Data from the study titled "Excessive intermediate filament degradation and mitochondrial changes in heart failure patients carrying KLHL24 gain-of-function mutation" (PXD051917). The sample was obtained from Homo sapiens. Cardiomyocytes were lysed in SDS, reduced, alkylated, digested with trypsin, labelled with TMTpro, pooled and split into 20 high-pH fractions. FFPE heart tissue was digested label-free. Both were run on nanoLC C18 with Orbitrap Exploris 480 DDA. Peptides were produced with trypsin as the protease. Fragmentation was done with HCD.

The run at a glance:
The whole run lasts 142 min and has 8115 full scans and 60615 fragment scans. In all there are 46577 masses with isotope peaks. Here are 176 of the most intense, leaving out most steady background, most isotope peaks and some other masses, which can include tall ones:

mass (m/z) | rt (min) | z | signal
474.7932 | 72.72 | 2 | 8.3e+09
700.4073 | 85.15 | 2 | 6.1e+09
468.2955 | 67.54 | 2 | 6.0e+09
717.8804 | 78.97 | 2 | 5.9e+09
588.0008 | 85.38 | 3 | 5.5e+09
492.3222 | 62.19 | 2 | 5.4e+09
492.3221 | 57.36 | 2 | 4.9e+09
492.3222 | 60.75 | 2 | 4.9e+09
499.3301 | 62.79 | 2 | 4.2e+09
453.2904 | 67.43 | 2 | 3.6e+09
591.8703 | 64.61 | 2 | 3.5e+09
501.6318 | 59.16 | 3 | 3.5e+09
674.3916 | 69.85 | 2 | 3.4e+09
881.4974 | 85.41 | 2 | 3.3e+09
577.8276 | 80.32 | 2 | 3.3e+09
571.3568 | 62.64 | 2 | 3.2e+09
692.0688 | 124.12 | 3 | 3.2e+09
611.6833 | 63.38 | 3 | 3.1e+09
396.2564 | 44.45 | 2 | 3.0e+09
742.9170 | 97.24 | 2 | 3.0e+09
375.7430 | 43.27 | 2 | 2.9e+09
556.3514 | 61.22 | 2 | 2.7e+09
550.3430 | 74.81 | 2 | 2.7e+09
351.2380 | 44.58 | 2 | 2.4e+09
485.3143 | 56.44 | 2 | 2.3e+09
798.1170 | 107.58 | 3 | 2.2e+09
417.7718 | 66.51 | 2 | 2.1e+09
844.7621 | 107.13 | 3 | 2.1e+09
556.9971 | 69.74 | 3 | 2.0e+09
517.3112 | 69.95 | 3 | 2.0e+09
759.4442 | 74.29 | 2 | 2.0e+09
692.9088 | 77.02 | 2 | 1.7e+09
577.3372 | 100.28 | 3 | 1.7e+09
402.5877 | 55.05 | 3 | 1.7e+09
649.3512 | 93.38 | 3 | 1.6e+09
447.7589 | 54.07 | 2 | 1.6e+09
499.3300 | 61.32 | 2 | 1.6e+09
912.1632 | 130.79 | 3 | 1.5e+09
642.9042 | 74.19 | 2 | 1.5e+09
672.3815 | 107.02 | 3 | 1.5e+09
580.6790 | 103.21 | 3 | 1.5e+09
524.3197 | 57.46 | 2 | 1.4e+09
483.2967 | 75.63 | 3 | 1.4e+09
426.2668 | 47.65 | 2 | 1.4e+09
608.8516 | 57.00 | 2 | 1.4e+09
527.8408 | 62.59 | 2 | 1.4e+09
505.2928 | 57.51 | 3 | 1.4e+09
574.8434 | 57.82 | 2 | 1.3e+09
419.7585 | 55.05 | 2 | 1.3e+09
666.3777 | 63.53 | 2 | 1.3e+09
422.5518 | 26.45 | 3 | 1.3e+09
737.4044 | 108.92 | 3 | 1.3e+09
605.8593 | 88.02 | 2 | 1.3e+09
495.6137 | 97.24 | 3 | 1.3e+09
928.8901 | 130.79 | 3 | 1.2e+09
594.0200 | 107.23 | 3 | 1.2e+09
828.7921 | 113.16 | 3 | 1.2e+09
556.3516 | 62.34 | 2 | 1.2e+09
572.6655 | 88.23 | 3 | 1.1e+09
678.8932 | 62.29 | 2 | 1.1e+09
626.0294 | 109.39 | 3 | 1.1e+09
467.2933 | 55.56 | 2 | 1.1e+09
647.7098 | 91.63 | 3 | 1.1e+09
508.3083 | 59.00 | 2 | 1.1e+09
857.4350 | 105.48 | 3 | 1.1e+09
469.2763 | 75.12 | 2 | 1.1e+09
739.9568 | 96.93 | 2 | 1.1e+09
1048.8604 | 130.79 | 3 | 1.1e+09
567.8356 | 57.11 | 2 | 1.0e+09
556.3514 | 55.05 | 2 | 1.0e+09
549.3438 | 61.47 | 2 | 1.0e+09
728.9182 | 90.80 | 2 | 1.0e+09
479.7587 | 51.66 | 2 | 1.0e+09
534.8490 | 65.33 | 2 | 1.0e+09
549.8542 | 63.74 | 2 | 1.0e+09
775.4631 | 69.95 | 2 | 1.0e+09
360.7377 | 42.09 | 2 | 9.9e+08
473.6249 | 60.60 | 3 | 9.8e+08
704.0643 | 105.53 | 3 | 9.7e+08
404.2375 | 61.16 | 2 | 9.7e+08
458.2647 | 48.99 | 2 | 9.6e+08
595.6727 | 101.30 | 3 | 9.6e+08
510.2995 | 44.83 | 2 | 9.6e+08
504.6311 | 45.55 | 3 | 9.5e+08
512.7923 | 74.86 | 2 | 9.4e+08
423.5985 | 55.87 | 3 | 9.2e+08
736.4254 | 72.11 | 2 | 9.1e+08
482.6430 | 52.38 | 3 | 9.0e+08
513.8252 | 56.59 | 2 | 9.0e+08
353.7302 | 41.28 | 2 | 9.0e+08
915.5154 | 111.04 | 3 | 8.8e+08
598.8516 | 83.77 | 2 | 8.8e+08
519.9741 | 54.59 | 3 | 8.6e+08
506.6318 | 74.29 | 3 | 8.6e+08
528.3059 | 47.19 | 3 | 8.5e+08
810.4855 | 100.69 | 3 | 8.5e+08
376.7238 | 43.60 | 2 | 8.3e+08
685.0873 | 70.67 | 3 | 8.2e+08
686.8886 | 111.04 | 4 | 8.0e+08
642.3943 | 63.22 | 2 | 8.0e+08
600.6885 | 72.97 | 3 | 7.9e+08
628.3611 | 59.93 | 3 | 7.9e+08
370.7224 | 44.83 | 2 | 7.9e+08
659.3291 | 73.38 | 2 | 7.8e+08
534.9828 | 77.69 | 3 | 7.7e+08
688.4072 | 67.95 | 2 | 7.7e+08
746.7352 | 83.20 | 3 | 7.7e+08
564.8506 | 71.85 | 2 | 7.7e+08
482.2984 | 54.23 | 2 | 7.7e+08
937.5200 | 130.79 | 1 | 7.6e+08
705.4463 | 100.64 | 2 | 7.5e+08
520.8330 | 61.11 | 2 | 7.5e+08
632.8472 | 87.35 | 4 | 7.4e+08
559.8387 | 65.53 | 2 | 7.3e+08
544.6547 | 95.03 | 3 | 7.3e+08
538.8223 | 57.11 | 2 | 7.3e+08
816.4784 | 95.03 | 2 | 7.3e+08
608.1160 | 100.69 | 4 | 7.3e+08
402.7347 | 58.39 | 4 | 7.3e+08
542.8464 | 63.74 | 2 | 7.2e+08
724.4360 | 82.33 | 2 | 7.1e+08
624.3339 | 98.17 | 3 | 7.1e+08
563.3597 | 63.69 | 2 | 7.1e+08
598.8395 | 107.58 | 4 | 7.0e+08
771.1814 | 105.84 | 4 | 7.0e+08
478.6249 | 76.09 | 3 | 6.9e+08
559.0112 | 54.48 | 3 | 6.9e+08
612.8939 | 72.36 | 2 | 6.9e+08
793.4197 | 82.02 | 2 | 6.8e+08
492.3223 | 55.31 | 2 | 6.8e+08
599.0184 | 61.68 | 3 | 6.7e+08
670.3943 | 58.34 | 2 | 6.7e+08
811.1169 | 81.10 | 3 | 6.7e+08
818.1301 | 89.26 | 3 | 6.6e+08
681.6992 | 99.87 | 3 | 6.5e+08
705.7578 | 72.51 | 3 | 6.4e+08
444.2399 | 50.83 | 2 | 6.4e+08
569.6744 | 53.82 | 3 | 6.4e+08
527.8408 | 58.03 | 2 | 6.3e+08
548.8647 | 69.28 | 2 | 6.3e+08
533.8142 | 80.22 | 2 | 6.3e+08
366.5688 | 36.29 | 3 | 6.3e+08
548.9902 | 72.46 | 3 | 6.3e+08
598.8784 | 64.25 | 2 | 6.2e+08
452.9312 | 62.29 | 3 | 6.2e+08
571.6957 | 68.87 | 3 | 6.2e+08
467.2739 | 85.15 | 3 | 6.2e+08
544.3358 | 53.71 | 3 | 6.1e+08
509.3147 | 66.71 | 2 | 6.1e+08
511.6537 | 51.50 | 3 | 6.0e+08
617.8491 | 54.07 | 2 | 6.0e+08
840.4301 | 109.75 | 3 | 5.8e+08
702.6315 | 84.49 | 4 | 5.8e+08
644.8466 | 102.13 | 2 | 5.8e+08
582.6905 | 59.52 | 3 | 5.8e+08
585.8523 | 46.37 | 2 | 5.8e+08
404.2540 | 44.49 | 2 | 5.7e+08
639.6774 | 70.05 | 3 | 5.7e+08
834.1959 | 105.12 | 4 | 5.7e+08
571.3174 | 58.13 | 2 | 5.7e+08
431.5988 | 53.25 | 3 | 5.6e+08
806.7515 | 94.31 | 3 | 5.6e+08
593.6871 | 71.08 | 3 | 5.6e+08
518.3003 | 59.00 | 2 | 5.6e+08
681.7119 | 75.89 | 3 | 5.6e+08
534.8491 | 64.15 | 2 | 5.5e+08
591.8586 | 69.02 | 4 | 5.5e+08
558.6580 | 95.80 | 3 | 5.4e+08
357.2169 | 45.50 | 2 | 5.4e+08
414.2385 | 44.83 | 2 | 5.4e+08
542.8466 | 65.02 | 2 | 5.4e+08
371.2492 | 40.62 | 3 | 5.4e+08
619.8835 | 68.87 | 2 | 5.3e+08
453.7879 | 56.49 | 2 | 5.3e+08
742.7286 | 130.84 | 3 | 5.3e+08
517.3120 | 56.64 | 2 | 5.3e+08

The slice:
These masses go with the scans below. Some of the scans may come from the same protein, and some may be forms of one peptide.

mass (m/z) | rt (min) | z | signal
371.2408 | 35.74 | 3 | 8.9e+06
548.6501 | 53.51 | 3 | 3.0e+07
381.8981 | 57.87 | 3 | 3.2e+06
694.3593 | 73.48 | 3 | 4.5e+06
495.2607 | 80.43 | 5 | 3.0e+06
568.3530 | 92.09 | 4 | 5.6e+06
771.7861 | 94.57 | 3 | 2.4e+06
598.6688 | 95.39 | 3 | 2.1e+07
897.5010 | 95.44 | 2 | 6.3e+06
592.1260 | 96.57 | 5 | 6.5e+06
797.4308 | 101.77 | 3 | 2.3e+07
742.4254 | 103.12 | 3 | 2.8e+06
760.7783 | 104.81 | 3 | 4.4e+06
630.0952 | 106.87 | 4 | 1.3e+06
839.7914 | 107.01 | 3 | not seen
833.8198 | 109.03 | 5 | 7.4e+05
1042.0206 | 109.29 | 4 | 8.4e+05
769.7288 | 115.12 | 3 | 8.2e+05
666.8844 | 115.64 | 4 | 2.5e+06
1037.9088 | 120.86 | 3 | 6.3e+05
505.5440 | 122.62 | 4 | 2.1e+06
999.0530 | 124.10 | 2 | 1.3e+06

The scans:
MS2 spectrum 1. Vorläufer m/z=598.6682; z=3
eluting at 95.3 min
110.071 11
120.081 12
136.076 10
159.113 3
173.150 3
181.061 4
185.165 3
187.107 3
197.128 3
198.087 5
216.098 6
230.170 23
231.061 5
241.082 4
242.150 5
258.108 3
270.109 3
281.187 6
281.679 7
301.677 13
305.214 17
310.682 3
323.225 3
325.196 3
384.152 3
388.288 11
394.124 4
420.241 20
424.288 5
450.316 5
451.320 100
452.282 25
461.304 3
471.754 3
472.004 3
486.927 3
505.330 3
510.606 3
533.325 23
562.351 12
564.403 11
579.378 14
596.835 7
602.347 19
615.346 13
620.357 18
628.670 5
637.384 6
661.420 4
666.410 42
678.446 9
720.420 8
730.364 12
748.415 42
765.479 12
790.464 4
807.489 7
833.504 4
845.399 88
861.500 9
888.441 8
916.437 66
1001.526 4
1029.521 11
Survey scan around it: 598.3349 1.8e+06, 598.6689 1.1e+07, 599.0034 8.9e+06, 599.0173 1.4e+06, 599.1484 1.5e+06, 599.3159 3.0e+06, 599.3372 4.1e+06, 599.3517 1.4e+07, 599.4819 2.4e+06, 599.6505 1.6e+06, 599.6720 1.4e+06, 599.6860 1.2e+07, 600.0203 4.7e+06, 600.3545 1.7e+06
Top candidate: [TMTpro]-FYDDAIVSQK[TMTpro] (near certain, 99%)
From: U5 small nuclear ribonucleoprotein 200 kDa helicase (SNRNP200, O75643)
Fragment matches:
- 451.32: y1
- 845.40: b4
- 916.44: b5
- 666.41: y3
- 452.28: b1
- 305.21: intact tag
- 579.38: y2
- 615.35: b2
- 562.35: y2-NH3
- 765.48: y4
- 120.08: F immonium
- 1029.52: b6
- 136.08: Y immonium
- 888.44: a5
- 281.68: y2-NH3^2
- 216.10: internal SQ
- 231.06: internal DD
- 198.09: internal SQ-H2O
- 424.29: a1
- 1001.53: a6
- 394.12: internal YDD
- 187.11: internal VS
- 159.11: internal VS-CO
- 325.20: y3-NH3^2
Likely also present: [TMTpro]-DLSQLQENLK[TMTpro]/3 at m/z 599.35, with b2 533.33, y2 564.40, b3 620.36, y3 678.45, b4 748.42, y4 807.49, b5 861.50

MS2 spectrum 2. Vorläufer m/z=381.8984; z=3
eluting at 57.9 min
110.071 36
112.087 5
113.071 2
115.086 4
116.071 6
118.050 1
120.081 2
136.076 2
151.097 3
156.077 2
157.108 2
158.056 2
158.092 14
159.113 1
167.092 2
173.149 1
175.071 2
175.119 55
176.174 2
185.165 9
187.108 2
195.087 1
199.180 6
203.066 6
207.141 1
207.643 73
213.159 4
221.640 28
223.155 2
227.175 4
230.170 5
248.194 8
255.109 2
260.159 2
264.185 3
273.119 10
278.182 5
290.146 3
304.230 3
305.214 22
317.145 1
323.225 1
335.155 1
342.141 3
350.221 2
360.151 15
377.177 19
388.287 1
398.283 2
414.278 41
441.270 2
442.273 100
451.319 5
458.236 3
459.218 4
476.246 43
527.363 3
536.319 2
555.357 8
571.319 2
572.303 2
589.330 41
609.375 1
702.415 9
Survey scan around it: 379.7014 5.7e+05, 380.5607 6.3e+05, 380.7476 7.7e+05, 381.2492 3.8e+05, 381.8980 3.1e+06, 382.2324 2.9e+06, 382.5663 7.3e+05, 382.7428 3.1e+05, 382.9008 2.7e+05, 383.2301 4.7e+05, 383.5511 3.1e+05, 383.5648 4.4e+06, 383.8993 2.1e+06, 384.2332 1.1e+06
Top candidate: [TMTpro]-HILVSDR (near certain, 99%)
From: Carbohydrate sulfotransferase 14 (CHST14, Q8NCH0)
Fragment matches:
- 442.27: b1
- 175.12: y1
- 476.25: y4
- 414.28: a1
- 589.33: y5
- 110.07: H immonium
- 221.64: b1^2
- 305.21: intact tag
- 377.18: y3
- 360.15: y3-NH3
- 158.09: y1-NH3
- 273.12: y2-NH3
- 185.17: internal LV-CO
- 702.42: y6
- 555.36: b2
- 203.07: internal SD
- 199.18: internal IL-CO
- 112.09: R-NH3 immonium
- 278.18: b2^2
- 459.22: y4-NH3
- 213.16: internal LV
- 227.18: internal IL
- 458.24: y4-H2O
- 290.15: y2
- 527.36: a2
- 571.32: y5-H2O
- 175.07: internal SD-CO
- 187.11: internal VS
- 572.30: y5-NH3
- 157.11: y1-H2O
- 159.11: internal VS-CO

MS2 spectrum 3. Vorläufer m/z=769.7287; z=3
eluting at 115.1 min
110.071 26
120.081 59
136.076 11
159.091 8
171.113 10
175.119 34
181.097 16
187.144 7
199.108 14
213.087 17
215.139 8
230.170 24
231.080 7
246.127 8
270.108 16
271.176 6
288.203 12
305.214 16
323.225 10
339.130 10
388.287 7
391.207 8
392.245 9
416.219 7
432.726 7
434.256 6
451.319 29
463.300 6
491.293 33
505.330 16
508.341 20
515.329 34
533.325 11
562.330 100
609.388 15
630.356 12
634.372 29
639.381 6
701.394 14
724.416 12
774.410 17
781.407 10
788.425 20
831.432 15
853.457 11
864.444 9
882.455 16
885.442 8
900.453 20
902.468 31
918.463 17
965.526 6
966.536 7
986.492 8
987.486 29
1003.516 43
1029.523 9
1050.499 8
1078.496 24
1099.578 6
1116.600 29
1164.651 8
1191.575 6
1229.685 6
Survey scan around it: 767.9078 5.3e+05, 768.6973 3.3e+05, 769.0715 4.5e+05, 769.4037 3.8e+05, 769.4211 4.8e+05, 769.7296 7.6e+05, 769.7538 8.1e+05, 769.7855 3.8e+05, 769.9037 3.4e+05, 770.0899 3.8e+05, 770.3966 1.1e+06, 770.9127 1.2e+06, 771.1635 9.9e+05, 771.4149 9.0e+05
Top candidate: [TMTpro]-WAPDGSC[Carbamidomethyl]ILTNSADNILR (near certain, 99%)
From: Telomerase Cajal body protein 1 (WRAP53, Q9BUR4)
Fragment matches:
- 562.33: b2
- 1003.52: y9
- 175.12: y1
- 515.33: y4
- 491.29: b1
- 902.47: y8
- 1116.60: y10
- 1078.50: b7
- 788.43: y7
- 900.45: b6-H2O
- 918.46: b6
- 213.09: internal PD
- 774.41: b4
- 305.21: intact tag
- 270.11: internal PDG
- 831.43: b5
- 701.39: y6
- 630.36: y5
- 288.20: y2
- 986.49: y9-NH3
- 159.09: W immonium
- 885.44: y8-NH3
- 215.14: internal LT
- 1050.50: a7
- 187.14: internal LT-CO
- 1191.58: b8
- 1099.58: y10-NH3
- 463.30: a1
- 1229.69: y11
- 271.18: y2-NH3
Likely also present: [TMTpro]-SLEM[Oxidation]TFIPTIEDTGK[TMTpro]/3 at m/z 769.42, with y1 451.32, b2 505.33, y2 508.34, y3 609.39, b3 634.37, y4 724.42, b4 781.41, y5 853.46, b5 882.46, y6 966.54, b6 1029.52

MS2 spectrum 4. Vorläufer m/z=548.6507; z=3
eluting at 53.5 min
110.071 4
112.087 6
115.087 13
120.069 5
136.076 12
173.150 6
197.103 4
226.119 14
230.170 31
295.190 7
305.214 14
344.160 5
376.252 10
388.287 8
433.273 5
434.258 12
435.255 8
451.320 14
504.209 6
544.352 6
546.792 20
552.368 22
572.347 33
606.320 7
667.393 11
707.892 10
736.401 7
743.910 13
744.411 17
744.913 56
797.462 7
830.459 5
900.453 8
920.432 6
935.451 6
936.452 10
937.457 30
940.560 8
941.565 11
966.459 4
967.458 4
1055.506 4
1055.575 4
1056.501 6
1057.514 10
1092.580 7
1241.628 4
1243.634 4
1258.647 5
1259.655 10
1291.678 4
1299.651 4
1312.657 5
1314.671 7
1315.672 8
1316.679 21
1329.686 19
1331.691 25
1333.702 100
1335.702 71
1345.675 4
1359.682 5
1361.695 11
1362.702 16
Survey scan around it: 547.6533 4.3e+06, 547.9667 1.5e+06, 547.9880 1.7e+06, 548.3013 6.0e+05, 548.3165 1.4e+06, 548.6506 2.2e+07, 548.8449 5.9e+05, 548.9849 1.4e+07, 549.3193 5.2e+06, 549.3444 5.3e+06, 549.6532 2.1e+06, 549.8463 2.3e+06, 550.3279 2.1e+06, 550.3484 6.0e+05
Top candidate: [TMTpro]-AGRPQYDTK[TMTpro] (near certain, 99%)
From: U5 small nuclear ribonucleoprotein 200 kDa helicase (SNRNP200, O75643)
Fragment matches:
- 572.35: b3-NH3
- 552.37: y2
- 546.79: b7^2
- 305.21: intact tag
- 451.32: y1
- 136.08: Y immonium
- 667.39: y3
- 376.25: b1
- 797.46: b5-NH3
- 1092.58: b7
- 295.19: b3^2
- 112.09: R-NH3 immonium
- 830.46: y4
- 433.27: b2
- 1055.58: y6

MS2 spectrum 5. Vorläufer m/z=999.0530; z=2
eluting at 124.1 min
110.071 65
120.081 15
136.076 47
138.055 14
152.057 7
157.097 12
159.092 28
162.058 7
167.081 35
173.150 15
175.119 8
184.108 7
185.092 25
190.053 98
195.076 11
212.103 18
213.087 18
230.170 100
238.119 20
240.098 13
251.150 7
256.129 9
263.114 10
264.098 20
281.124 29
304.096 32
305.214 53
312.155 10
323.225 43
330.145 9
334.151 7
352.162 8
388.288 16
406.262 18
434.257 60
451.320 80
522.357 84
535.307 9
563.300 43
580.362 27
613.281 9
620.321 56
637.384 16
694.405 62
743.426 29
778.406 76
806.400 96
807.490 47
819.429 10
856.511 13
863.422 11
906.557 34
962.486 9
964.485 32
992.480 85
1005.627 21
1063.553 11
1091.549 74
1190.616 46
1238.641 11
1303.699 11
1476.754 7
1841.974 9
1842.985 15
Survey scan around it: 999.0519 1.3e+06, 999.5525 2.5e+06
Top candidate: [TMTpro]-EEGWWVVIGDAK[TMTpro] (near certain, 99%)
From: U5 small nuclear ribonucleoprotein 200 kDa helicase (SNRNP200, O75643)
Fragment matches:
- 806.40: b4
- 992.48: b5
- 522.36: y2
- 451.32: y1
- 778.41: a4
- 1091.55: b6
- 694.41: y4
- 434.26: b1
- 620.32: b3
- 305.21: intact tag
- 807.49: y5
- 1190.62: b7
- 563.30: b2
- 906.56: y6
- 964.49: a5
- 159.09: W immonium
- 1005.63: y7
- 406.26: a1
- 637.38: y3
- 1063.55: a6
- 1303.70: b8
- 535.31: a2

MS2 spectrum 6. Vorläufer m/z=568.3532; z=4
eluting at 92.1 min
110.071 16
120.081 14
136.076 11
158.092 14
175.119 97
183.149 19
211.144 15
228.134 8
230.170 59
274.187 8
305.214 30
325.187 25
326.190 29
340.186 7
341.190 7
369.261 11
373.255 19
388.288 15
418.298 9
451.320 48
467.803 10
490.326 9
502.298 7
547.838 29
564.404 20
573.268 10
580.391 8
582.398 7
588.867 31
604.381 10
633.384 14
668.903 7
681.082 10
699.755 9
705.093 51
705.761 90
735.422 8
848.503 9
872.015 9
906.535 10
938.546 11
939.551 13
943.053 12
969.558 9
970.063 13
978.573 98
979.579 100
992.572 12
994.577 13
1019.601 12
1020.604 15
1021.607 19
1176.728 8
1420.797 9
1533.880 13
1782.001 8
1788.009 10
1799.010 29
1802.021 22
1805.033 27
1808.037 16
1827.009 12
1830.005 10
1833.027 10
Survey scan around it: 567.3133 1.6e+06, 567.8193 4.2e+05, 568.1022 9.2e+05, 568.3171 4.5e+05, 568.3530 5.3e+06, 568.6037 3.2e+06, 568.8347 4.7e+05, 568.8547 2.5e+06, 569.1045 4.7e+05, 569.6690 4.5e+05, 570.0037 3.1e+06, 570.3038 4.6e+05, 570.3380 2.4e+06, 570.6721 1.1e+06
Top candidate: [TMTpro]-K[TMTpro]IEDLEK[TMTpro]EVVR (near certain, 99%)
From: PRKC apoptosis WT1 regulator protein (PAWR, Q96IZ0)
Fragment matches:
- 175.12: y1
- 588.87: y7^2
- 305.21: intact tag
- 547.84: b4^2
- 373.26: y3
- 158.09: y1-NH3
- 633.38: b8^3
- 1533.88: y10
- 369.26: b1^2
- 467.80: y5^2
- 604.38: b5^2
- 1420.80: y9
- 490.33: b3^2
- 1176.73: y7
- 274.19: y2
- 668.90: b6^2
- 502.30: y4

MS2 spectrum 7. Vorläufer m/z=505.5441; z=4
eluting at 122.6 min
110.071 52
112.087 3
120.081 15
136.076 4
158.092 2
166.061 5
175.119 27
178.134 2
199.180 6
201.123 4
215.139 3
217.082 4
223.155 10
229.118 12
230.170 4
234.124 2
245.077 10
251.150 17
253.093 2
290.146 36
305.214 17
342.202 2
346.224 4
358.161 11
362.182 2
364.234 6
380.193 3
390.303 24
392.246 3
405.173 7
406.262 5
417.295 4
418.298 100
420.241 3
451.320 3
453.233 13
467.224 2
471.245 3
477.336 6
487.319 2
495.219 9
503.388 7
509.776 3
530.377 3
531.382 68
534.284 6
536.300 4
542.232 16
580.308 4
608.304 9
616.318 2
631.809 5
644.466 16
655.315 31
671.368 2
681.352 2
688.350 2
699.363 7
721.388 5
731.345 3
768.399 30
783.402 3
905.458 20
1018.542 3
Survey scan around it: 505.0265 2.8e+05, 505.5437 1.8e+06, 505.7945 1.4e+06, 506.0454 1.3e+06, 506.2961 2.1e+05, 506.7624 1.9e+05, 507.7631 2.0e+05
Top candidate: [TMTpro]-LIILDEIHLLHDDR (near certain, 99%)
From: U5 small nuclear ribonucleoprotein 200 kDa helicase (SNRNP200, O75643)
Fragment matches:
- 418.30: b1
- 531.38: b2
- 110.07: H immonium
- 290.15: y2
- 655.32: y5
- 768.40: y6
- 175.12: y1
- 390.30: a1
- 905.46: y7
- 305.21: intact tag
- 251.15: internal IH
- 644.47: b3
- 542.23: y4
- 453.23: y7^2
- 229.12: internal LD
- 358.16: internal LDE
- 245.08: internal DE
- 223.16: internal IH-CO
- 495.22: internal DEIH
- 503.39: a2
- 405.17: y3
- 364.23: internal IHL
- 631.81: y10^2
- 217.08: internal DE-CO
- 201.12: internal LD-CO
- 380.19: internal EIH
- 509.78: y8^2
- 471.25: internal ILDE
- 112.09: R-NH3 immonium
- 1018.54: y8
- 253.09: internal HD
- 688.35: y11^2
- 362.18: internal EIH-H2O
- 158.09: y1-NH3
- 342.20: internal ILD

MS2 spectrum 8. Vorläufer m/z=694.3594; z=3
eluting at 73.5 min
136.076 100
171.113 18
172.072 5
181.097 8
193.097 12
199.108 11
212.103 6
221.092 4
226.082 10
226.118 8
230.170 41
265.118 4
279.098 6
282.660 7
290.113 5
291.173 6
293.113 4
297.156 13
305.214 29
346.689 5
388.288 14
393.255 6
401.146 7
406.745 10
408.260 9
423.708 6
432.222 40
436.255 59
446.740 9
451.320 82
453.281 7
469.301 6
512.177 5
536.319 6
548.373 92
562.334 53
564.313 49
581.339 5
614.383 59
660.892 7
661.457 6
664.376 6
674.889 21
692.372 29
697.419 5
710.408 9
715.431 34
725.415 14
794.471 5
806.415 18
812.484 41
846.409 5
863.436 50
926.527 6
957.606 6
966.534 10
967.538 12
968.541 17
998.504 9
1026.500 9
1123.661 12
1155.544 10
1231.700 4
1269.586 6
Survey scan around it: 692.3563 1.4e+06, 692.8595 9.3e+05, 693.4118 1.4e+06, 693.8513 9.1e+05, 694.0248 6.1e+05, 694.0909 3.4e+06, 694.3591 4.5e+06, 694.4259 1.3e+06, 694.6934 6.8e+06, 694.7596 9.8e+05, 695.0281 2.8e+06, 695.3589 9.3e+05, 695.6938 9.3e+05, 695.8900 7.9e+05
Top candidate: [TMTpro]-MQQNGYENPTYK[TMTpro] (near certain, 99%)
From: Amyloid-beta precursor protein (APP, P05067)
Fragment matches:
- 136.08: Y immonium
- 451.32: y1
- 436.26: b1
- 614.38: y2
- 863.44: b5
- 564.31: b2
- 812.48: y4
- 715.43: y3
- 692.37: b3
- 305.21: intact tag
- 806.42: b4
- 171.11: internal PT-CO
- 193.10: internal GY-CO
- 199.11: internal PT
- 1155.54: b7
- 406.75: y4^2
- 1026.50: b6
- 998.50: a6
- 408.26: a1
- 181.10: internal PT-H2O
- 664.38: a3
- 536.32: a2
- 212.10: internal NP
- 1269.59: b8
- 926.53: y5
- 172.07: internal NG
- 697.42: y3-H2O
- 794.47: y4-H2O
- 846.41: b5-NH3
- 293.11: internal YE
- 265.12: internal TY
- 221.09: internal GY

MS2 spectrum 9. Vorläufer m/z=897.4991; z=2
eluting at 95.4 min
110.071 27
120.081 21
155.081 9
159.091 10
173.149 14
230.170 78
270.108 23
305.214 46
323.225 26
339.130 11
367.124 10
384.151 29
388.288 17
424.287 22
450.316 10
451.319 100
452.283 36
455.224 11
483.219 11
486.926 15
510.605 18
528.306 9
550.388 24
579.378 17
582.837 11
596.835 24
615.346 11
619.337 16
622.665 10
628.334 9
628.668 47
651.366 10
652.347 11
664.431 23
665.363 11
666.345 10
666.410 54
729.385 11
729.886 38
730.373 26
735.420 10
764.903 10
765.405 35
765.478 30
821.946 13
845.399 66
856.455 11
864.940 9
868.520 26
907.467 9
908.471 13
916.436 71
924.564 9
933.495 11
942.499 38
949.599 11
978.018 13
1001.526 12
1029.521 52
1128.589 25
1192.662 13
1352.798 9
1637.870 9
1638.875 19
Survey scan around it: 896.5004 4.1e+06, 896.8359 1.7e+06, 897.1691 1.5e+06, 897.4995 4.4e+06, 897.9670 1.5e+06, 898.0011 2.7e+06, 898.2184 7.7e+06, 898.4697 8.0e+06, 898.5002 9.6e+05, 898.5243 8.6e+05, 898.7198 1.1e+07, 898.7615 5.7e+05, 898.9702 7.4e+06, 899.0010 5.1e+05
Same neutral mass as scan 1, in a different charge state and at about the same time. Shared peaks include scan 1's b2, b4, b5, b6, y1, y2, y3 and y4.
Top candidate: [TMTpro]-FYDDAIVSQK[TMTpro] (near certain, 99%)
From: U5 small nuclear ribonucleoprotein 200 kDa helicase (SNRNP200, O75643)
Fragment matches:
- 451.32: y1
- 916.44: b5
- 845.40: b4
- 666.41: y3
- 1029.52: b6
- 305.21: intact tag
- 452.28: b1
- 765.48: y4
- 730.37: b3
- 1128.59: b7
- 424.29: a1
- 120.08: F immonium
- 579.38: y2
- 1001.53: a6
- 949.60: y6
- 615.35: b2

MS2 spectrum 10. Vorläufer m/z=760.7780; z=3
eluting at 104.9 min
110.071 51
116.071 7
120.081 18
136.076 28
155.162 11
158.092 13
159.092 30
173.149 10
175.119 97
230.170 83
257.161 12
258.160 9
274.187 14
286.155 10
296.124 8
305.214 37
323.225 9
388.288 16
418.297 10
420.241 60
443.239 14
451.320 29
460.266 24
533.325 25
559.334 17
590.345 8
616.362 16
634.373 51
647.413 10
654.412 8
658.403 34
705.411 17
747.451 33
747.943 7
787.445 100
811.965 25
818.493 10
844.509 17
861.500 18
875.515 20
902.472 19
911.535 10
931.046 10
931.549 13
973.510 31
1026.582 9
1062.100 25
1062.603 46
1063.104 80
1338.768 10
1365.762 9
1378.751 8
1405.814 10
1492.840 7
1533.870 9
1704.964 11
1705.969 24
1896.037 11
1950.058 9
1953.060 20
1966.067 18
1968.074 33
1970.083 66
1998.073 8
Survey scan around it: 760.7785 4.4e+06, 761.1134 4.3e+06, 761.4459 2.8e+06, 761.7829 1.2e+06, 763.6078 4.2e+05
Top candidate: [TMTpro]-DLTIQK[TMTpro]ADEVVWVR (near certain, 99%)
From: Aspartate--tRNA ligase, cytoplasmic (DARS1, P14868)
Fragment matches:
- 787.45: y6
- 175.12: y1
- 420.24: b1
- 634.37: b3
- 305.21: intact tag
- 658.40: y5
- 747.45: b4
- 973.51: y8
- 159.09: W immonium
- 811.97: b9^2
- 533.33: b2
- 460.27: y3
- 875.52: b5
- 902.47: y7
- 861.50: b10^2
- 559.33: y4
- 616.36: b3-H2O
- 274.19: y2
- 443.24: y3-NH3
- 931.55: y13^2 13C
- 158.09: y1-NH3
- 257.16: y2-NH3
- 1704.96: b10-NH3
- 931.05: y13^2
- 1405.81: y9
- 286.16: internal VW
- 258.16: internal VW-CO
- 1533.87: y10
- 654.41: b6^2

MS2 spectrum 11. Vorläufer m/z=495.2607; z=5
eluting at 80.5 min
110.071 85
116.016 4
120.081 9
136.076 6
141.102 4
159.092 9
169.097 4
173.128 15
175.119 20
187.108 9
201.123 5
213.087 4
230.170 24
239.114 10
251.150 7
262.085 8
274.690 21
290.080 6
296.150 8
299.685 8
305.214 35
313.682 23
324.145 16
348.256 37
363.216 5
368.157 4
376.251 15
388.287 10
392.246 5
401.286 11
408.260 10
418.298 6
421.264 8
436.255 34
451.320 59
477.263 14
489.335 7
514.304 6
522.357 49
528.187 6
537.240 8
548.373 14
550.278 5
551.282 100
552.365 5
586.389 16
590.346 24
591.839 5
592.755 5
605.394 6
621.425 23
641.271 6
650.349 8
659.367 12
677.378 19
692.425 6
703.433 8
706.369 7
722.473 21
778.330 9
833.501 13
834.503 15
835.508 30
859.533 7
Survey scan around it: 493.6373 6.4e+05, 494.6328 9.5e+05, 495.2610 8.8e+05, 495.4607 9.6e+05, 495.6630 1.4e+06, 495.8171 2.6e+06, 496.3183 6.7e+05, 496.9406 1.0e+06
Top candidate: [TMTpro]-MDVC[Carbamidomethyl]ETHLHWHTVAK[TMTpro] (near certain, 99%)
From: Amyloid-beta precursor protein (APP, P05067)
Fragment matches:
- 551.28: b2
- 110.07: H immonium
- 451.32: y1
- 522.36: y2
- 305.21: intact tag
- 436.26: b1
- 621.43: y3
- 722.47: y4
- 324.15: internal HW
- 173.13: internal TV-CO
- 239.11: internal TH
- 408.26: a1
- 159.09: W immonium
- 421.26: y5-H2O^2
- 650.35: b3
- 296.15: internal HW-CO
- 262.09: internal C[Carbamidomethyl]E-CO
- 251.15: internal HL
- 859.53: y5
- 528.19: internal C[Carbamidomethyl]ETH
- 514.30: y6-H2O^2
- 290.08: internal C[Carbamidomethyl]E
- 591.84: y7^2
- 201.12: internal TV
- 368.16: internal ETH
Likely also present: [TMTpro]-GDISISGPK[TMTpro]/3 at m/z 494.63, with b2 477.26, y2 548.37, b3 590.35, y3 605.39, b4 677.38, y4 692.43

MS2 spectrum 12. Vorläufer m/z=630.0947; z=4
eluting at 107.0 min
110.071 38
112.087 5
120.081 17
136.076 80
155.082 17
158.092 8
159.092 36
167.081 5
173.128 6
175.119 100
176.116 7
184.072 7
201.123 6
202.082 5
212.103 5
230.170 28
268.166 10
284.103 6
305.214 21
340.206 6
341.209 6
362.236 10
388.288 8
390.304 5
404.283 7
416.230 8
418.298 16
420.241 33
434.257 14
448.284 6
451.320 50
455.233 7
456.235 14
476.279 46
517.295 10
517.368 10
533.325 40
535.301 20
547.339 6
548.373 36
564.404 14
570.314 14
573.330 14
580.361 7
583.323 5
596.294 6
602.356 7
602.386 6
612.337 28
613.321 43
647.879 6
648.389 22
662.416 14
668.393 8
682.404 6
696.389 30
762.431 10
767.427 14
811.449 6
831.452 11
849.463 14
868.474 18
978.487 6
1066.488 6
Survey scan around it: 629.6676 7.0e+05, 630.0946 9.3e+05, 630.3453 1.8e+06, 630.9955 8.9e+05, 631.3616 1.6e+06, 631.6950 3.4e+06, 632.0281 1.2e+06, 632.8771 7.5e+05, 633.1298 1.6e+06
Top candidate: [TMTpro]-ETLNSIWNVEDHINPK[TMTpro] (near certain, 99%)
From: Protein O-mannosyl-transferase 2 (POMT2, Q9UKY4)
Fragment matches:
- 451.32: y1
- 110.07: H immonium
- 548.37: y2
- 159.09: W immonium
- 648.39: b3
- 305.21: intact tag
- 535.30: b2
- 849.46: b5
- 434.26: b1
- 662.42: y3
- 831.45: b5-H2O
- 762.43: b4
- 517.30: b2-H2O

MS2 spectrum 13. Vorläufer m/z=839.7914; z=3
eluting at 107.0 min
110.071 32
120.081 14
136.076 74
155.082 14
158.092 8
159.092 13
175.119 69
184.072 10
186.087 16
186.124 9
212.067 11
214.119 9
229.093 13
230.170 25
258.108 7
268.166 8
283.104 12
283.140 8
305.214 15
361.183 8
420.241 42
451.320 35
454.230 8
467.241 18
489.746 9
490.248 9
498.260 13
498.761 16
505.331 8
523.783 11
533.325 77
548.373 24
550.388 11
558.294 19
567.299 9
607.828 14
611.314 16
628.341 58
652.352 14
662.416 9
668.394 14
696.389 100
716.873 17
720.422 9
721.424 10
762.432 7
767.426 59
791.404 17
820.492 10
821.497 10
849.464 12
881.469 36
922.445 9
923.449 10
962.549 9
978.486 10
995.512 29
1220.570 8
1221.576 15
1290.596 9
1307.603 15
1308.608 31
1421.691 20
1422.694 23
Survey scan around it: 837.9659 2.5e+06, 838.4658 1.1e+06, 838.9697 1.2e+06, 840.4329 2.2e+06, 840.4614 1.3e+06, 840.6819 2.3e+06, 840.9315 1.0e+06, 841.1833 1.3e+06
The same neutral mass as scan 12, at another charge and at about the same time. Recurring here: that scan's b4, b5, y1, y2 and y3.
Top candidate: [TMTpro]-ETLNSIWNVEDHINPK[TMTpro] (very likely, 90%)
From: Protein O-mannosyl-transferase 2 (POMT2, Q9UKY4)
Fragment matches:
- 451.32: y1
- 110.07: H immonium
- 548.37: y2
- 305.21: intact tag
- 159.09: W immonium
- 849.46: b5
- 962.55: b6
- 662.42: y3
- 762.43: b4

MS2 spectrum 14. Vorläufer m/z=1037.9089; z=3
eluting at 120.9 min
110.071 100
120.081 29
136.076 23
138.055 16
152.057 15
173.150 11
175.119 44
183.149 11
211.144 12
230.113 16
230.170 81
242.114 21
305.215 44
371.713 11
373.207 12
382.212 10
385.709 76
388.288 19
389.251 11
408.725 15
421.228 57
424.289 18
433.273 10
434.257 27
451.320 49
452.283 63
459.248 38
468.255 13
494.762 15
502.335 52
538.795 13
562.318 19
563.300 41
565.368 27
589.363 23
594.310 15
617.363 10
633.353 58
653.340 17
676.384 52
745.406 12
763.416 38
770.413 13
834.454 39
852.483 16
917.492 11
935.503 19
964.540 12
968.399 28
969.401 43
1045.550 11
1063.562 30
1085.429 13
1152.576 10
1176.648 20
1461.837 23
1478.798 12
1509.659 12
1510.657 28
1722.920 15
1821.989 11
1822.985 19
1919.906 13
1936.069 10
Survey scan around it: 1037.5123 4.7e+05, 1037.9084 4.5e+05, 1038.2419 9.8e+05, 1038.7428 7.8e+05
Top candidate: [TMTpro]-EEISATQIIVC[Carbamidomethyl]TPEK[TMTpro]WDIITR picked at isotope +1 (near certain, 99%)
From: U5 small nuclear ribonucleoprotein 200 kDa helicase (SNRNP200, O75643)
Fragment matches:
- 676.38: b3
- 502.34: y4
- 175.12: y1
- 305.22: intact tag
- 563.30: b2
- 834.45: b5
- 763.42: b4
- 1063.56: b7
- 434.26: b1
- 1461.84: y9
- 1176.65: b8
- 935.50: b6
- 1822.99: y12 13C
- 1722.92: y11
- 373.21: internal ISAT
- 745.41: b4-H2O
- 917.49: b6-H2O
- 1821.99: y12
- 389.25: y3
- 1045.55: b7-H2O
- 617.36: y5

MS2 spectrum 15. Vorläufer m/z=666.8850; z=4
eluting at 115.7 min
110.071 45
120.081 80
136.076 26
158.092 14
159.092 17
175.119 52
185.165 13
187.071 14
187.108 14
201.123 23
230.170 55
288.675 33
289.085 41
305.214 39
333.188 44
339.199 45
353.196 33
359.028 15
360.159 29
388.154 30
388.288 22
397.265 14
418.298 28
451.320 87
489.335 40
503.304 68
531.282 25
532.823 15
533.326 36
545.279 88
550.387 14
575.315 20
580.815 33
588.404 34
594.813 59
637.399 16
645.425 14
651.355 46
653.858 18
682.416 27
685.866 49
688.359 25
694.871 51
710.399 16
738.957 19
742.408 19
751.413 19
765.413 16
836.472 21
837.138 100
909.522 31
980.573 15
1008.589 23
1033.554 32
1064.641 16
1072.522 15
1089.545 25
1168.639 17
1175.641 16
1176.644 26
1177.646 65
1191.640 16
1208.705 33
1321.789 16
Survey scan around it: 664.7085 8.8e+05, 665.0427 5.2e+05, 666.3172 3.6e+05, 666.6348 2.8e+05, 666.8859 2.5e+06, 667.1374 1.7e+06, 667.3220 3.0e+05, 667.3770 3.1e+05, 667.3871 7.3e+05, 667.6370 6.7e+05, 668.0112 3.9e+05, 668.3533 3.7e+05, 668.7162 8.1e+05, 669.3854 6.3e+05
Top candidate: [TMTpro]-RDEPTGEVLSLVGK[TMTpro]LEGTR (near certain, 99%)
From: U5 small nuclear ribonucleoprotein 200 kDa helicase (SNRNP200, O75643)
Fragment matches:
- 545.28: b7^2
- 594.81: b8^2
- 175.12: y1
- 694.87: b10^2
- 685.87: b10-H2O^2
- 651.36: b9^2
- 333.19: y3
- 305.21: intact tag
- 353.20: b3^2
- 288.68: b2^2
- 682.42: y10^2
- 688.36: b3-NH3
- 1089.55: b7
- 575.32: y5
- 751.41: b11^2
- 738.96: y11^2
- 742.41: b11-H2O^2
- 1064.64: y7
- 532.82: y7^2
- 980.57: y16^2
- 1072.52: b7-NH3
- 158.09: y1-NH3

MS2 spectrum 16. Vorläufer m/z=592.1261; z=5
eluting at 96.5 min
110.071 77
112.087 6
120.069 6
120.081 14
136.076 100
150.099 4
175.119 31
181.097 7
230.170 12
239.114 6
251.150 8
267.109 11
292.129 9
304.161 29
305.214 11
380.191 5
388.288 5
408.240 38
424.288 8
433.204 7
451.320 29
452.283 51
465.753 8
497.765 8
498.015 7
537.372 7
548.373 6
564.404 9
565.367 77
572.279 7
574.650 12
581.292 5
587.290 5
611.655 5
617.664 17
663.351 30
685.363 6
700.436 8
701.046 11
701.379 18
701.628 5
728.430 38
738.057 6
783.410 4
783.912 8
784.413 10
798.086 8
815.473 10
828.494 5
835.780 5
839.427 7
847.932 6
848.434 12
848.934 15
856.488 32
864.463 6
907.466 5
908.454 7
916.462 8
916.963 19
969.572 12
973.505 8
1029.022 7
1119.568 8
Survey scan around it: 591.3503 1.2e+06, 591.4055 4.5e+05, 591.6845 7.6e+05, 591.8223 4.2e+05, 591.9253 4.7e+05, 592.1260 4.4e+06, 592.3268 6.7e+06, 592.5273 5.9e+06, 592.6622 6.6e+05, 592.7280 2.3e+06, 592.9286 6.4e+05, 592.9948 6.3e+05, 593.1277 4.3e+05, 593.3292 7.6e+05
Top candidate: [TMTpro]-FLYQLHETEK[TMTpro]EDLIREER (near certain, 99%)
From: U5 small nuclear ribonucleoprotein 200 kDa helicase (SNRNP200, O75643)
Fragment matches:
- 136.08: Y immonium
- 110.07: H immonium
- 565.37: b2
- 452.28: b1
- 408.24: y6^2
- 728.43: b3
- 856.49: b4
- 175.12: y1
- 663.35: y13^3
- 304.16: y2
- 701.38: y14^3 13C
- 617.66: y12^3
- 120.08: F immonium
- 574.65: y11^3
- 969.57: b5
- 305.21: intact tag
- 267.11: internal HE
- 701.05: y14^3
- 815.47: y6
- 292.13: internal YQ
- 424.29: a1
- 465.75: y7^2
- 251.15: internal LH
- 700.44: a3
- 798.09: y16^3
- 572.28: y4-NH3
- 433.20: y3
- 537.37: a2
- 112.09: R-NH3 immonium
- 239.11: internal HE-CO
- 685.36: y5-NH3
- 828.49: a4
- 835.78: y17^3
- 380.19: internal LHE

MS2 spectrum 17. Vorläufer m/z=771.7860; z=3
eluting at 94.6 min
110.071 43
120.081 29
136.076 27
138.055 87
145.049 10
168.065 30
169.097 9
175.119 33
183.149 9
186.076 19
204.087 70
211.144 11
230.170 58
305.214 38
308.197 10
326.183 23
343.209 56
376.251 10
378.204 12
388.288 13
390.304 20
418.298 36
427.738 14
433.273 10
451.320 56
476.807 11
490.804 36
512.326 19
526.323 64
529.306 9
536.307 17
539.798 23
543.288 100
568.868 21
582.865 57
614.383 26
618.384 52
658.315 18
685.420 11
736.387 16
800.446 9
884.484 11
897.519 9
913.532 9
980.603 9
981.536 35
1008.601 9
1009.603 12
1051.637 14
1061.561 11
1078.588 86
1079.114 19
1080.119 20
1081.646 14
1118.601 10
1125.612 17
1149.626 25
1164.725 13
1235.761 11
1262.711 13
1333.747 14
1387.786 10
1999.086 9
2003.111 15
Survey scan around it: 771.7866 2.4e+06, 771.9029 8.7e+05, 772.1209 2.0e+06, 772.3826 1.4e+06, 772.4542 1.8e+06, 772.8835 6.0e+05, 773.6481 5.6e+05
Top candidate: [TMTpro]-K[TMTpro]NEALAPPLLDAEPAR (near certain, 99%)
From: Alpha-1,6-mannosyl-glycoprotein 2-beta-N-acetylglucosaminyltransferase (MGAT2, Q10469)
Fragment matches:
- 543.29: y5
- 1078.59: y10
- 526.32: b4^2
- 582.87: b5^2
- 343.21: y3
- 618.38: b6^2
- 305.21: intact tag
- 490.80: b3^2
- 981.54: y9
- 175.12: y1
- 1149.63: y11
- 539.80: y10^2
- 326.18: y3-NH3
- 658.32: y6
- 536.31: internal PPLLD
- 1051.64: b4
- 1333.75: y13
- 1262.71: y12
- 1164.73: b5
- 884.48: y8
- 211.14: internal PL
- 1235.76: b6
- 1061.56: y10-NH3
- 308.20: internal PPL
- 183.15: internal PL-CO
- 169.10: internal AP
- 980.60: b3

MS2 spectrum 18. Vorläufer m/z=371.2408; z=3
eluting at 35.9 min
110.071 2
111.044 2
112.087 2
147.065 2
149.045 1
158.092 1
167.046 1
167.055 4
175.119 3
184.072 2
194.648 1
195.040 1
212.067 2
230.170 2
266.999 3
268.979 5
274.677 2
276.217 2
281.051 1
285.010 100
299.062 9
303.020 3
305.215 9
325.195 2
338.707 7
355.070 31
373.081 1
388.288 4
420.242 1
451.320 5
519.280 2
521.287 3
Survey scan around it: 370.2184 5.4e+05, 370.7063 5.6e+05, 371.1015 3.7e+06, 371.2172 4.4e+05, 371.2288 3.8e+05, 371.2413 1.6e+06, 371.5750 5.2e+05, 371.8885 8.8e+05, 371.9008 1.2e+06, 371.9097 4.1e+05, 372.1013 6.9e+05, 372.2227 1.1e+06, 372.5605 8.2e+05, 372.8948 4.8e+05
Top candidate: none found

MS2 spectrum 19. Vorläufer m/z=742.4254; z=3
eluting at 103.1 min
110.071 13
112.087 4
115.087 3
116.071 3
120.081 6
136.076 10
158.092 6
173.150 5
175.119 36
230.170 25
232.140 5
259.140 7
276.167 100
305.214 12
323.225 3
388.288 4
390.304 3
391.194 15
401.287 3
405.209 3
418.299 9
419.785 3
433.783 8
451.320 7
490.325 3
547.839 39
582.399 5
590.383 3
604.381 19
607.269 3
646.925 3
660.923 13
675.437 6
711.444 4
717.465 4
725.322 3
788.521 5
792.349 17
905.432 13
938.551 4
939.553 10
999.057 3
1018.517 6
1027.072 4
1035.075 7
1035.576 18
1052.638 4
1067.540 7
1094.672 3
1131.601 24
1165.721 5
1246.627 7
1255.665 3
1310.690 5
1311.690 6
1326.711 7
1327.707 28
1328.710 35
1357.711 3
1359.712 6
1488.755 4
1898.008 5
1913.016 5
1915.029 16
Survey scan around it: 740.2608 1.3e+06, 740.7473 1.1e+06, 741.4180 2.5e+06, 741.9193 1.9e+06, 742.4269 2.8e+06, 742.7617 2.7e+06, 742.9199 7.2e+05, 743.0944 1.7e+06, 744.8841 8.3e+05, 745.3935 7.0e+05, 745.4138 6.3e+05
Top candidate: [TMTpro]-K[TMTpro]EIDLLLGQTDDTR (near certain, 99%)
From: U5 small nuclear ribonucleoprotein 200 kDa helicase (SNRNP200, O75643)
Fragment matches:
- 276.17: y2
- 547.84: b4^2
- 175.12: y1
- 1131.60: y10
- 604.38: b5^2
- 792.35: y7
- 391.19: y3
- 660.92: b6^2
- 905.43: y8
- 305.21: intact tag
- 433.78: b2^2
- 259.14: y2-NH3
- 1246.63: y11
- 158.09: y1-NH3
- 1018.52: y9
- 1359.71: y12
- 112.09: R-NH3 immonium
- 1488.76: y13
- 717.47: b7^2
- 490.33: b3^2
- 607.27: y5
- 1094.67: b4

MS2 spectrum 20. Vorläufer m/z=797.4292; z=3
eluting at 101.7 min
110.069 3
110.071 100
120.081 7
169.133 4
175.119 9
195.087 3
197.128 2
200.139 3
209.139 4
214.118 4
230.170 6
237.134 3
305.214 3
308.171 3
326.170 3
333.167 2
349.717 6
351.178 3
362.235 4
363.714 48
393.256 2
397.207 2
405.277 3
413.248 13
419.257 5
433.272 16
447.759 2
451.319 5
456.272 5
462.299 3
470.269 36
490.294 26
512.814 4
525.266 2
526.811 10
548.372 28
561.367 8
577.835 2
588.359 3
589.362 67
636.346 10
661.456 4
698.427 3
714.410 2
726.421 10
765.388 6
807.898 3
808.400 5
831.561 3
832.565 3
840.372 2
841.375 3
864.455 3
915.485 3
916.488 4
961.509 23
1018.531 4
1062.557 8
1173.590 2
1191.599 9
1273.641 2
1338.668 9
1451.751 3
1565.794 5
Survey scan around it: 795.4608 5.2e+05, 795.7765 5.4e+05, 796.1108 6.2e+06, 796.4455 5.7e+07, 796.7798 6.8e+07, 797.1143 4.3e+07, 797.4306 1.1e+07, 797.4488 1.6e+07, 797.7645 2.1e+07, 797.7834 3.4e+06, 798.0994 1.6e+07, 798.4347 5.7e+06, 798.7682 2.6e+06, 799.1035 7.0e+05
Top candidate: [TMTpro]-NAVHVNLFETPVEAQYVR (near certain, 99%)
From: Lactadherin (MFGE8, Q08431)
Fragment matches:
- 110.07: H immonium
- 589.36: b3
- 363.71: b4^2
- 470.27: b6^2
- 490.29: b2
- 961.51: y8
- 413.25: b5^2
- 636.35: y5
- 526.81: b7^2
- 726.42: b4
- 1191.60: y10
- 1338.67: y11
- 175.12: y1
- 1062.56: y9
- 561.37: a3
- 120.08: F immonium
- 765.39: y6
- 419.26: b1
- 1565.79: y13
- 169.13: internal PV-CO
- 209.14: internal VH-CO
- 214.12: internal VN
- 326.17: internal PVE
- 237.13: internal VH
- 305.21: intact tag
- 462.30: a2
- 864.46: y7
- 698.43: a4
- 1451.75: y12
- 351.18: internal HVN
- 308.17: internal AVH
- 1173.59: y10-H2O
- 525.27: internal PVEAQ
- 197.13: internal PV
- 397.21: internal PVEA
Likely also present: [TMTpro]-GAPPSSNIEDFHGLLPK[TMTpro]/3 at m/z 796.44, with b2 433.27, y1 451.32, y2 548.37, y3 661.46, b5 714.41, y5 831.56, b7 915.49

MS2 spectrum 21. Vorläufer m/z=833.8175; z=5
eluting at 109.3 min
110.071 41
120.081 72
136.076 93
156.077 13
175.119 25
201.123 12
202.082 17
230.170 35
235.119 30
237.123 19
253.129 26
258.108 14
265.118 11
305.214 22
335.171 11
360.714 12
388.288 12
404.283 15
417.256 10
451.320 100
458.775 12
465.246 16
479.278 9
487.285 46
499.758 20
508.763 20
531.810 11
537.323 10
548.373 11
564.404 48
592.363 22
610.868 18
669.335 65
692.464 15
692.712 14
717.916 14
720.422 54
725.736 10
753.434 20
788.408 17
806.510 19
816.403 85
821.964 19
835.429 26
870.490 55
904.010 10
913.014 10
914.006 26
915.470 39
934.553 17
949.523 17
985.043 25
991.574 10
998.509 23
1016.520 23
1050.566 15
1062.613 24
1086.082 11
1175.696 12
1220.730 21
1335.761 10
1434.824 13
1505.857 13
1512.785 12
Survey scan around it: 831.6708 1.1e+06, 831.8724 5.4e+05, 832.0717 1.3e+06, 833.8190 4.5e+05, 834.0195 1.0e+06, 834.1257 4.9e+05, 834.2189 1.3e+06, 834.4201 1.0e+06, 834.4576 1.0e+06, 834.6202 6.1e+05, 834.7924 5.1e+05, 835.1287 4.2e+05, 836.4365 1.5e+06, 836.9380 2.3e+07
Top candidate: [TMTpro]-C[Carbamidomethyl]FGFVTYSNVEEADAAMAASPHAVDGNTVELK[TMTpro]R (near certain, 99%)
From: Heterogeneous nuclear ribonucleoprotein A0 (HNRNPA0, Q13151)
Fragment matches:
- 136.08: Y immonium
- 816.40: b4
- 120.08: F immonium
- 669.34: b3
- 870.49: y13^2
- 110.07: H immonium
- 915.47: b5
- 235.12: internal PH
- 914.01: y14^2
- 985.04: y16^2
- 175.12: y1
- 998.51: b6-H2O
- 1016.52: b6
- 305.21: intact tag
- 1220.73: y8
- 753.43: y11^2
- 237.12: internal TY-CO
- 821.96: y12^2
- 610.87: y8^2
- 202.08: internal SN
- 788.41: a4
- 949.52: y15^2
- 465.25: b1
- 1050.57: y17^2
- 258.11: internal ADA
- 717.92: y10^2
- 1434.82: y10
- 1505.86: y11
- 201.12: internal VT
- 1086.08: y18^2
- 265.12: internal TY
- 1335.76: y9
Likely also present: [TMTpro]-SSIQITGALEDQM[Oxidation]NQLK[TMTpro]/3 at m/z 834.12, with y1 451.32, b2 479.28, y2 564.40, b3 592.36, y3 692.46, b4 720.42, y4 806.51, b6 934.55, b7 991.57, b8 1062.61, b9 1175.70

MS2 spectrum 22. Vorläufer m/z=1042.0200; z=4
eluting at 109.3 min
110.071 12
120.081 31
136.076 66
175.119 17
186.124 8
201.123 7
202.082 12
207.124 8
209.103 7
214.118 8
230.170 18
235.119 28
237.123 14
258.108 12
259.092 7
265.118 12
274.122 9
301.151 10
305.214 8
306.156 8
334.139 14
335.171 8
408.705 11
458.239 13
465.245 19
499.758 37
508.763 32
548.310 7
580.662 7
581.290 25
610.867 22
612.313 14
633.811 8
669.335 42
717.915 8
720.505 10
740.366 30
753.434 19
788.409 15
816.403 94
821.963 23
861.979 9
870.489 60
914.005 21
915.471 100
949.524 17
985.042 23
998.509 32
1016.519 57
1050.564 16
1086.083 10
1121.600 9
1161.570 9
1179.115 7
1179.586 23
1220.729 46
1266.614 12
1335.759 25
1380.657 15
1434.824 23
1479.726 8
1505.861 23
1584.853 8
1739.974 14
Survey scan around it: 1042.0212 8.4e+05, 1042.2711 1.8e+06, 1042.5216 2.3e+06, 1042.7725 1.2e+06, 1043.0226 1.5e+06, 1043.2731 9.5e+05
Same neutral mass as scan 21, in a different charge state and at about the same time. Recurring here: that scan's y11^2, y12^2, y13^2, y14^2, y15^2, y16^2, y17^2 and y18^2.
Top candidate: [TMTpro]-C[Carbamidomethyl]FGFVTYSNVEEADAAMAASPHAVDGNTVELK[TMTpro]R (near certain, 99%)
From: Heterogeneous nuclear ribonucleoprotein A0 (HNRNPA0, Q13151)
Fragment matches:
- 915.47: b5
- 816.40: b4
- 136.08: Y immonium
- 870.49: y13^2
- 1016.52: b6
- 1220.73: y8
- 669.34: b3
- 998.51: b6-H2O
- 120.08: F immonium
- 235.12: internal PH
- 1335.76: y9
- 1179.59: b7
- 1505.86: y11
- 821.96: y12^2
- 1434.82: y10
- 985.04: y16^2
- 610.87: y8^2
- 914.01: y14^2
- 753.43: y11^2
- 465.25: b1
- 949.52: y15^2
- 175.12: y1
- 1050.56: y17^2
- 1380.66: b9
- 788.41: a4
- 1739.97: y13
- 612.31: b2
- 237.12: internal TY-CO
- 265.12: internal TY
- 202.08: internal SN
- 110.07: H immonium
- 258.11: internal ADA
- 1266.61: b8
- 1086.08: y18^2
- 720.51: y3
- 301.15: internal SNV
- 1161.57: b7-H2O
- 861.98: y13-NH3^2
- 274.12: internal AAM
- 1121.60: y19^2
- 717.92: y10^2
- 305.21: intact tag
- 214.12: internal NV
- 186.12: internal NV-CO
- 1479.73: b10
- 306.16: internal PHA
- 207.12: internal PH-CO
- 1179.12: y20^2
- 201.12: internal VT
- 548.31: y12^3
- 259.09: internal EE
- 580.66: y13^3
- 209.10: internal HA

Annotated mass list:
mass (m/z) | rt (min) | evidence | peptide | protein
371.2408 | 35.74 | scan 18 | unknown | -
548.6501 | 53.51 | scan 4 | [TMTpro]-AGRPQYDTK[TMTpro] | SNRNP200
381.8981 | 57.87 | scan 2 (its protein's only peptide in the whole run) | [TMTpro]-HILVSDR | CHST14 (rests on one peptide)
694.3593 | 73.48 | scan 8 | [TMTpro]-MQQNGYENPTYK[TMTpro] | APP
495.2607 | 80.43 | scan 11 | [TMTpro]-MDVC[Carbamidomethyl]ETHLHWHTVAK[TMTpro] | APP
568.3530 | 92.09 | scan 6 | [TMTpro]-K[TMTpro]IEDLEK[TMTpro]EVVR | PAWR
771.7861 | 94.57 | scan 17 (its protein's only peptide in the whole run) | [TMTpro]-K[TMTpro]NEALAPPLLDAEPAR | MGAT2 (rests on one peptide)
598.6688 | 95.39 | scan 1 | [TMTpro]-FYDDAIVSQK[TMTpro] | SNRNP200
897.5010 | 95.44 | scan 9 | [TMTpro]-FYDDAIVSQK[TMTpro] | SNRNP200
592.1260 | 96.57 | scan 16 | [TMTpro]-FLYQLHETEK[TMTpro]EDLIREER | SNRNP200
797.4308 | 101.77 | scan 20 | [TMTpro]-NAVHVNLFETPVEAQYVR | MFGE8
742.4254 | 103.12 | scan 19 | [TMTpro]-K[TMTpro]EIDLLLGQTDDTR | SNRNP200
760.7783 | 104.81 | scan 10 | [TMTpro]-DLTIQK[TMTpro]ADEVVWVR | DARS1
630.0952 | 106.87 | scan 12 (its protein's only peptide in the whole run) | [TMTpro]-ETLNSIWNVEDHINPK[TMTpro] | POMT2 (rests on one peptide)
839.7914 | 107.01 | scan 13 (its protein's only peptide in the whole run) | [TMTpro]-ETLNSIWNVEDHINPK[TMTpro] | POMT2 (rests on one peptide)
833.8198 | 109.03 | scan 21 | [TMTpro]-C[Carbamidomethyl]FGFVTYSNVEEADAAMAASPHAVDGNTVELK[TMTpro]R | HNRNPA0
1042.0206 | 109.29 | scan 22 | [TMTpro]-C[Carbamidomethyl]FGFVTYSNVEEADAAMAASPHAVDGNTVELK[TMTpro]R | HNRNPA0
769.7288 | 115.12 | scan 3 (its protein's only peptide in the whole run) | [TMTpro]-WAPDGSC[Carbamidomethyl]ILTNSADNILR | WRAP53 (rests on one peptide)
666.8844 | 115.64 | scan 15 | [TMTpro]-RDEPTGEVLSLVGK[TMTpro]LEGTR | SNRNP200
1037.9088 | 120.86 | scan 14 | [TMTpro]-EEISATQIIVC[Carbamidomethyl]TPEK[TMTpro]WDIITR picked at isotope +1 | SNRNP200
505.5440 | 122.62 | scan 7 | [TMTpro]-LIILDEIHLLHDDR | SNRNP200
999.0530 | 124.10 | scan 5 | [TMTpro]-EEGWWVVIGDAK[TMTpro] | SNRNP200

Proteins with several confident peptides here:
- Scans 1, 4, 5, 7, 9, 14, 15, 16 and 19: 8 peptides of U5 small nuclear ribonucleoprotein 200 kDa helicase (SNRNP200, O75643). These scans cover residues 33-51, 155-168, 275-284, 359-376, 578-598, 611-624, 856-864 and 2061-2072 of its 2136 residues.
- Scans 8 and 11: 2 peptides of Amyloid-beta precursor protein (APP, P05067). These scans cover residues 141-155 and 752-763 of its 770 residues.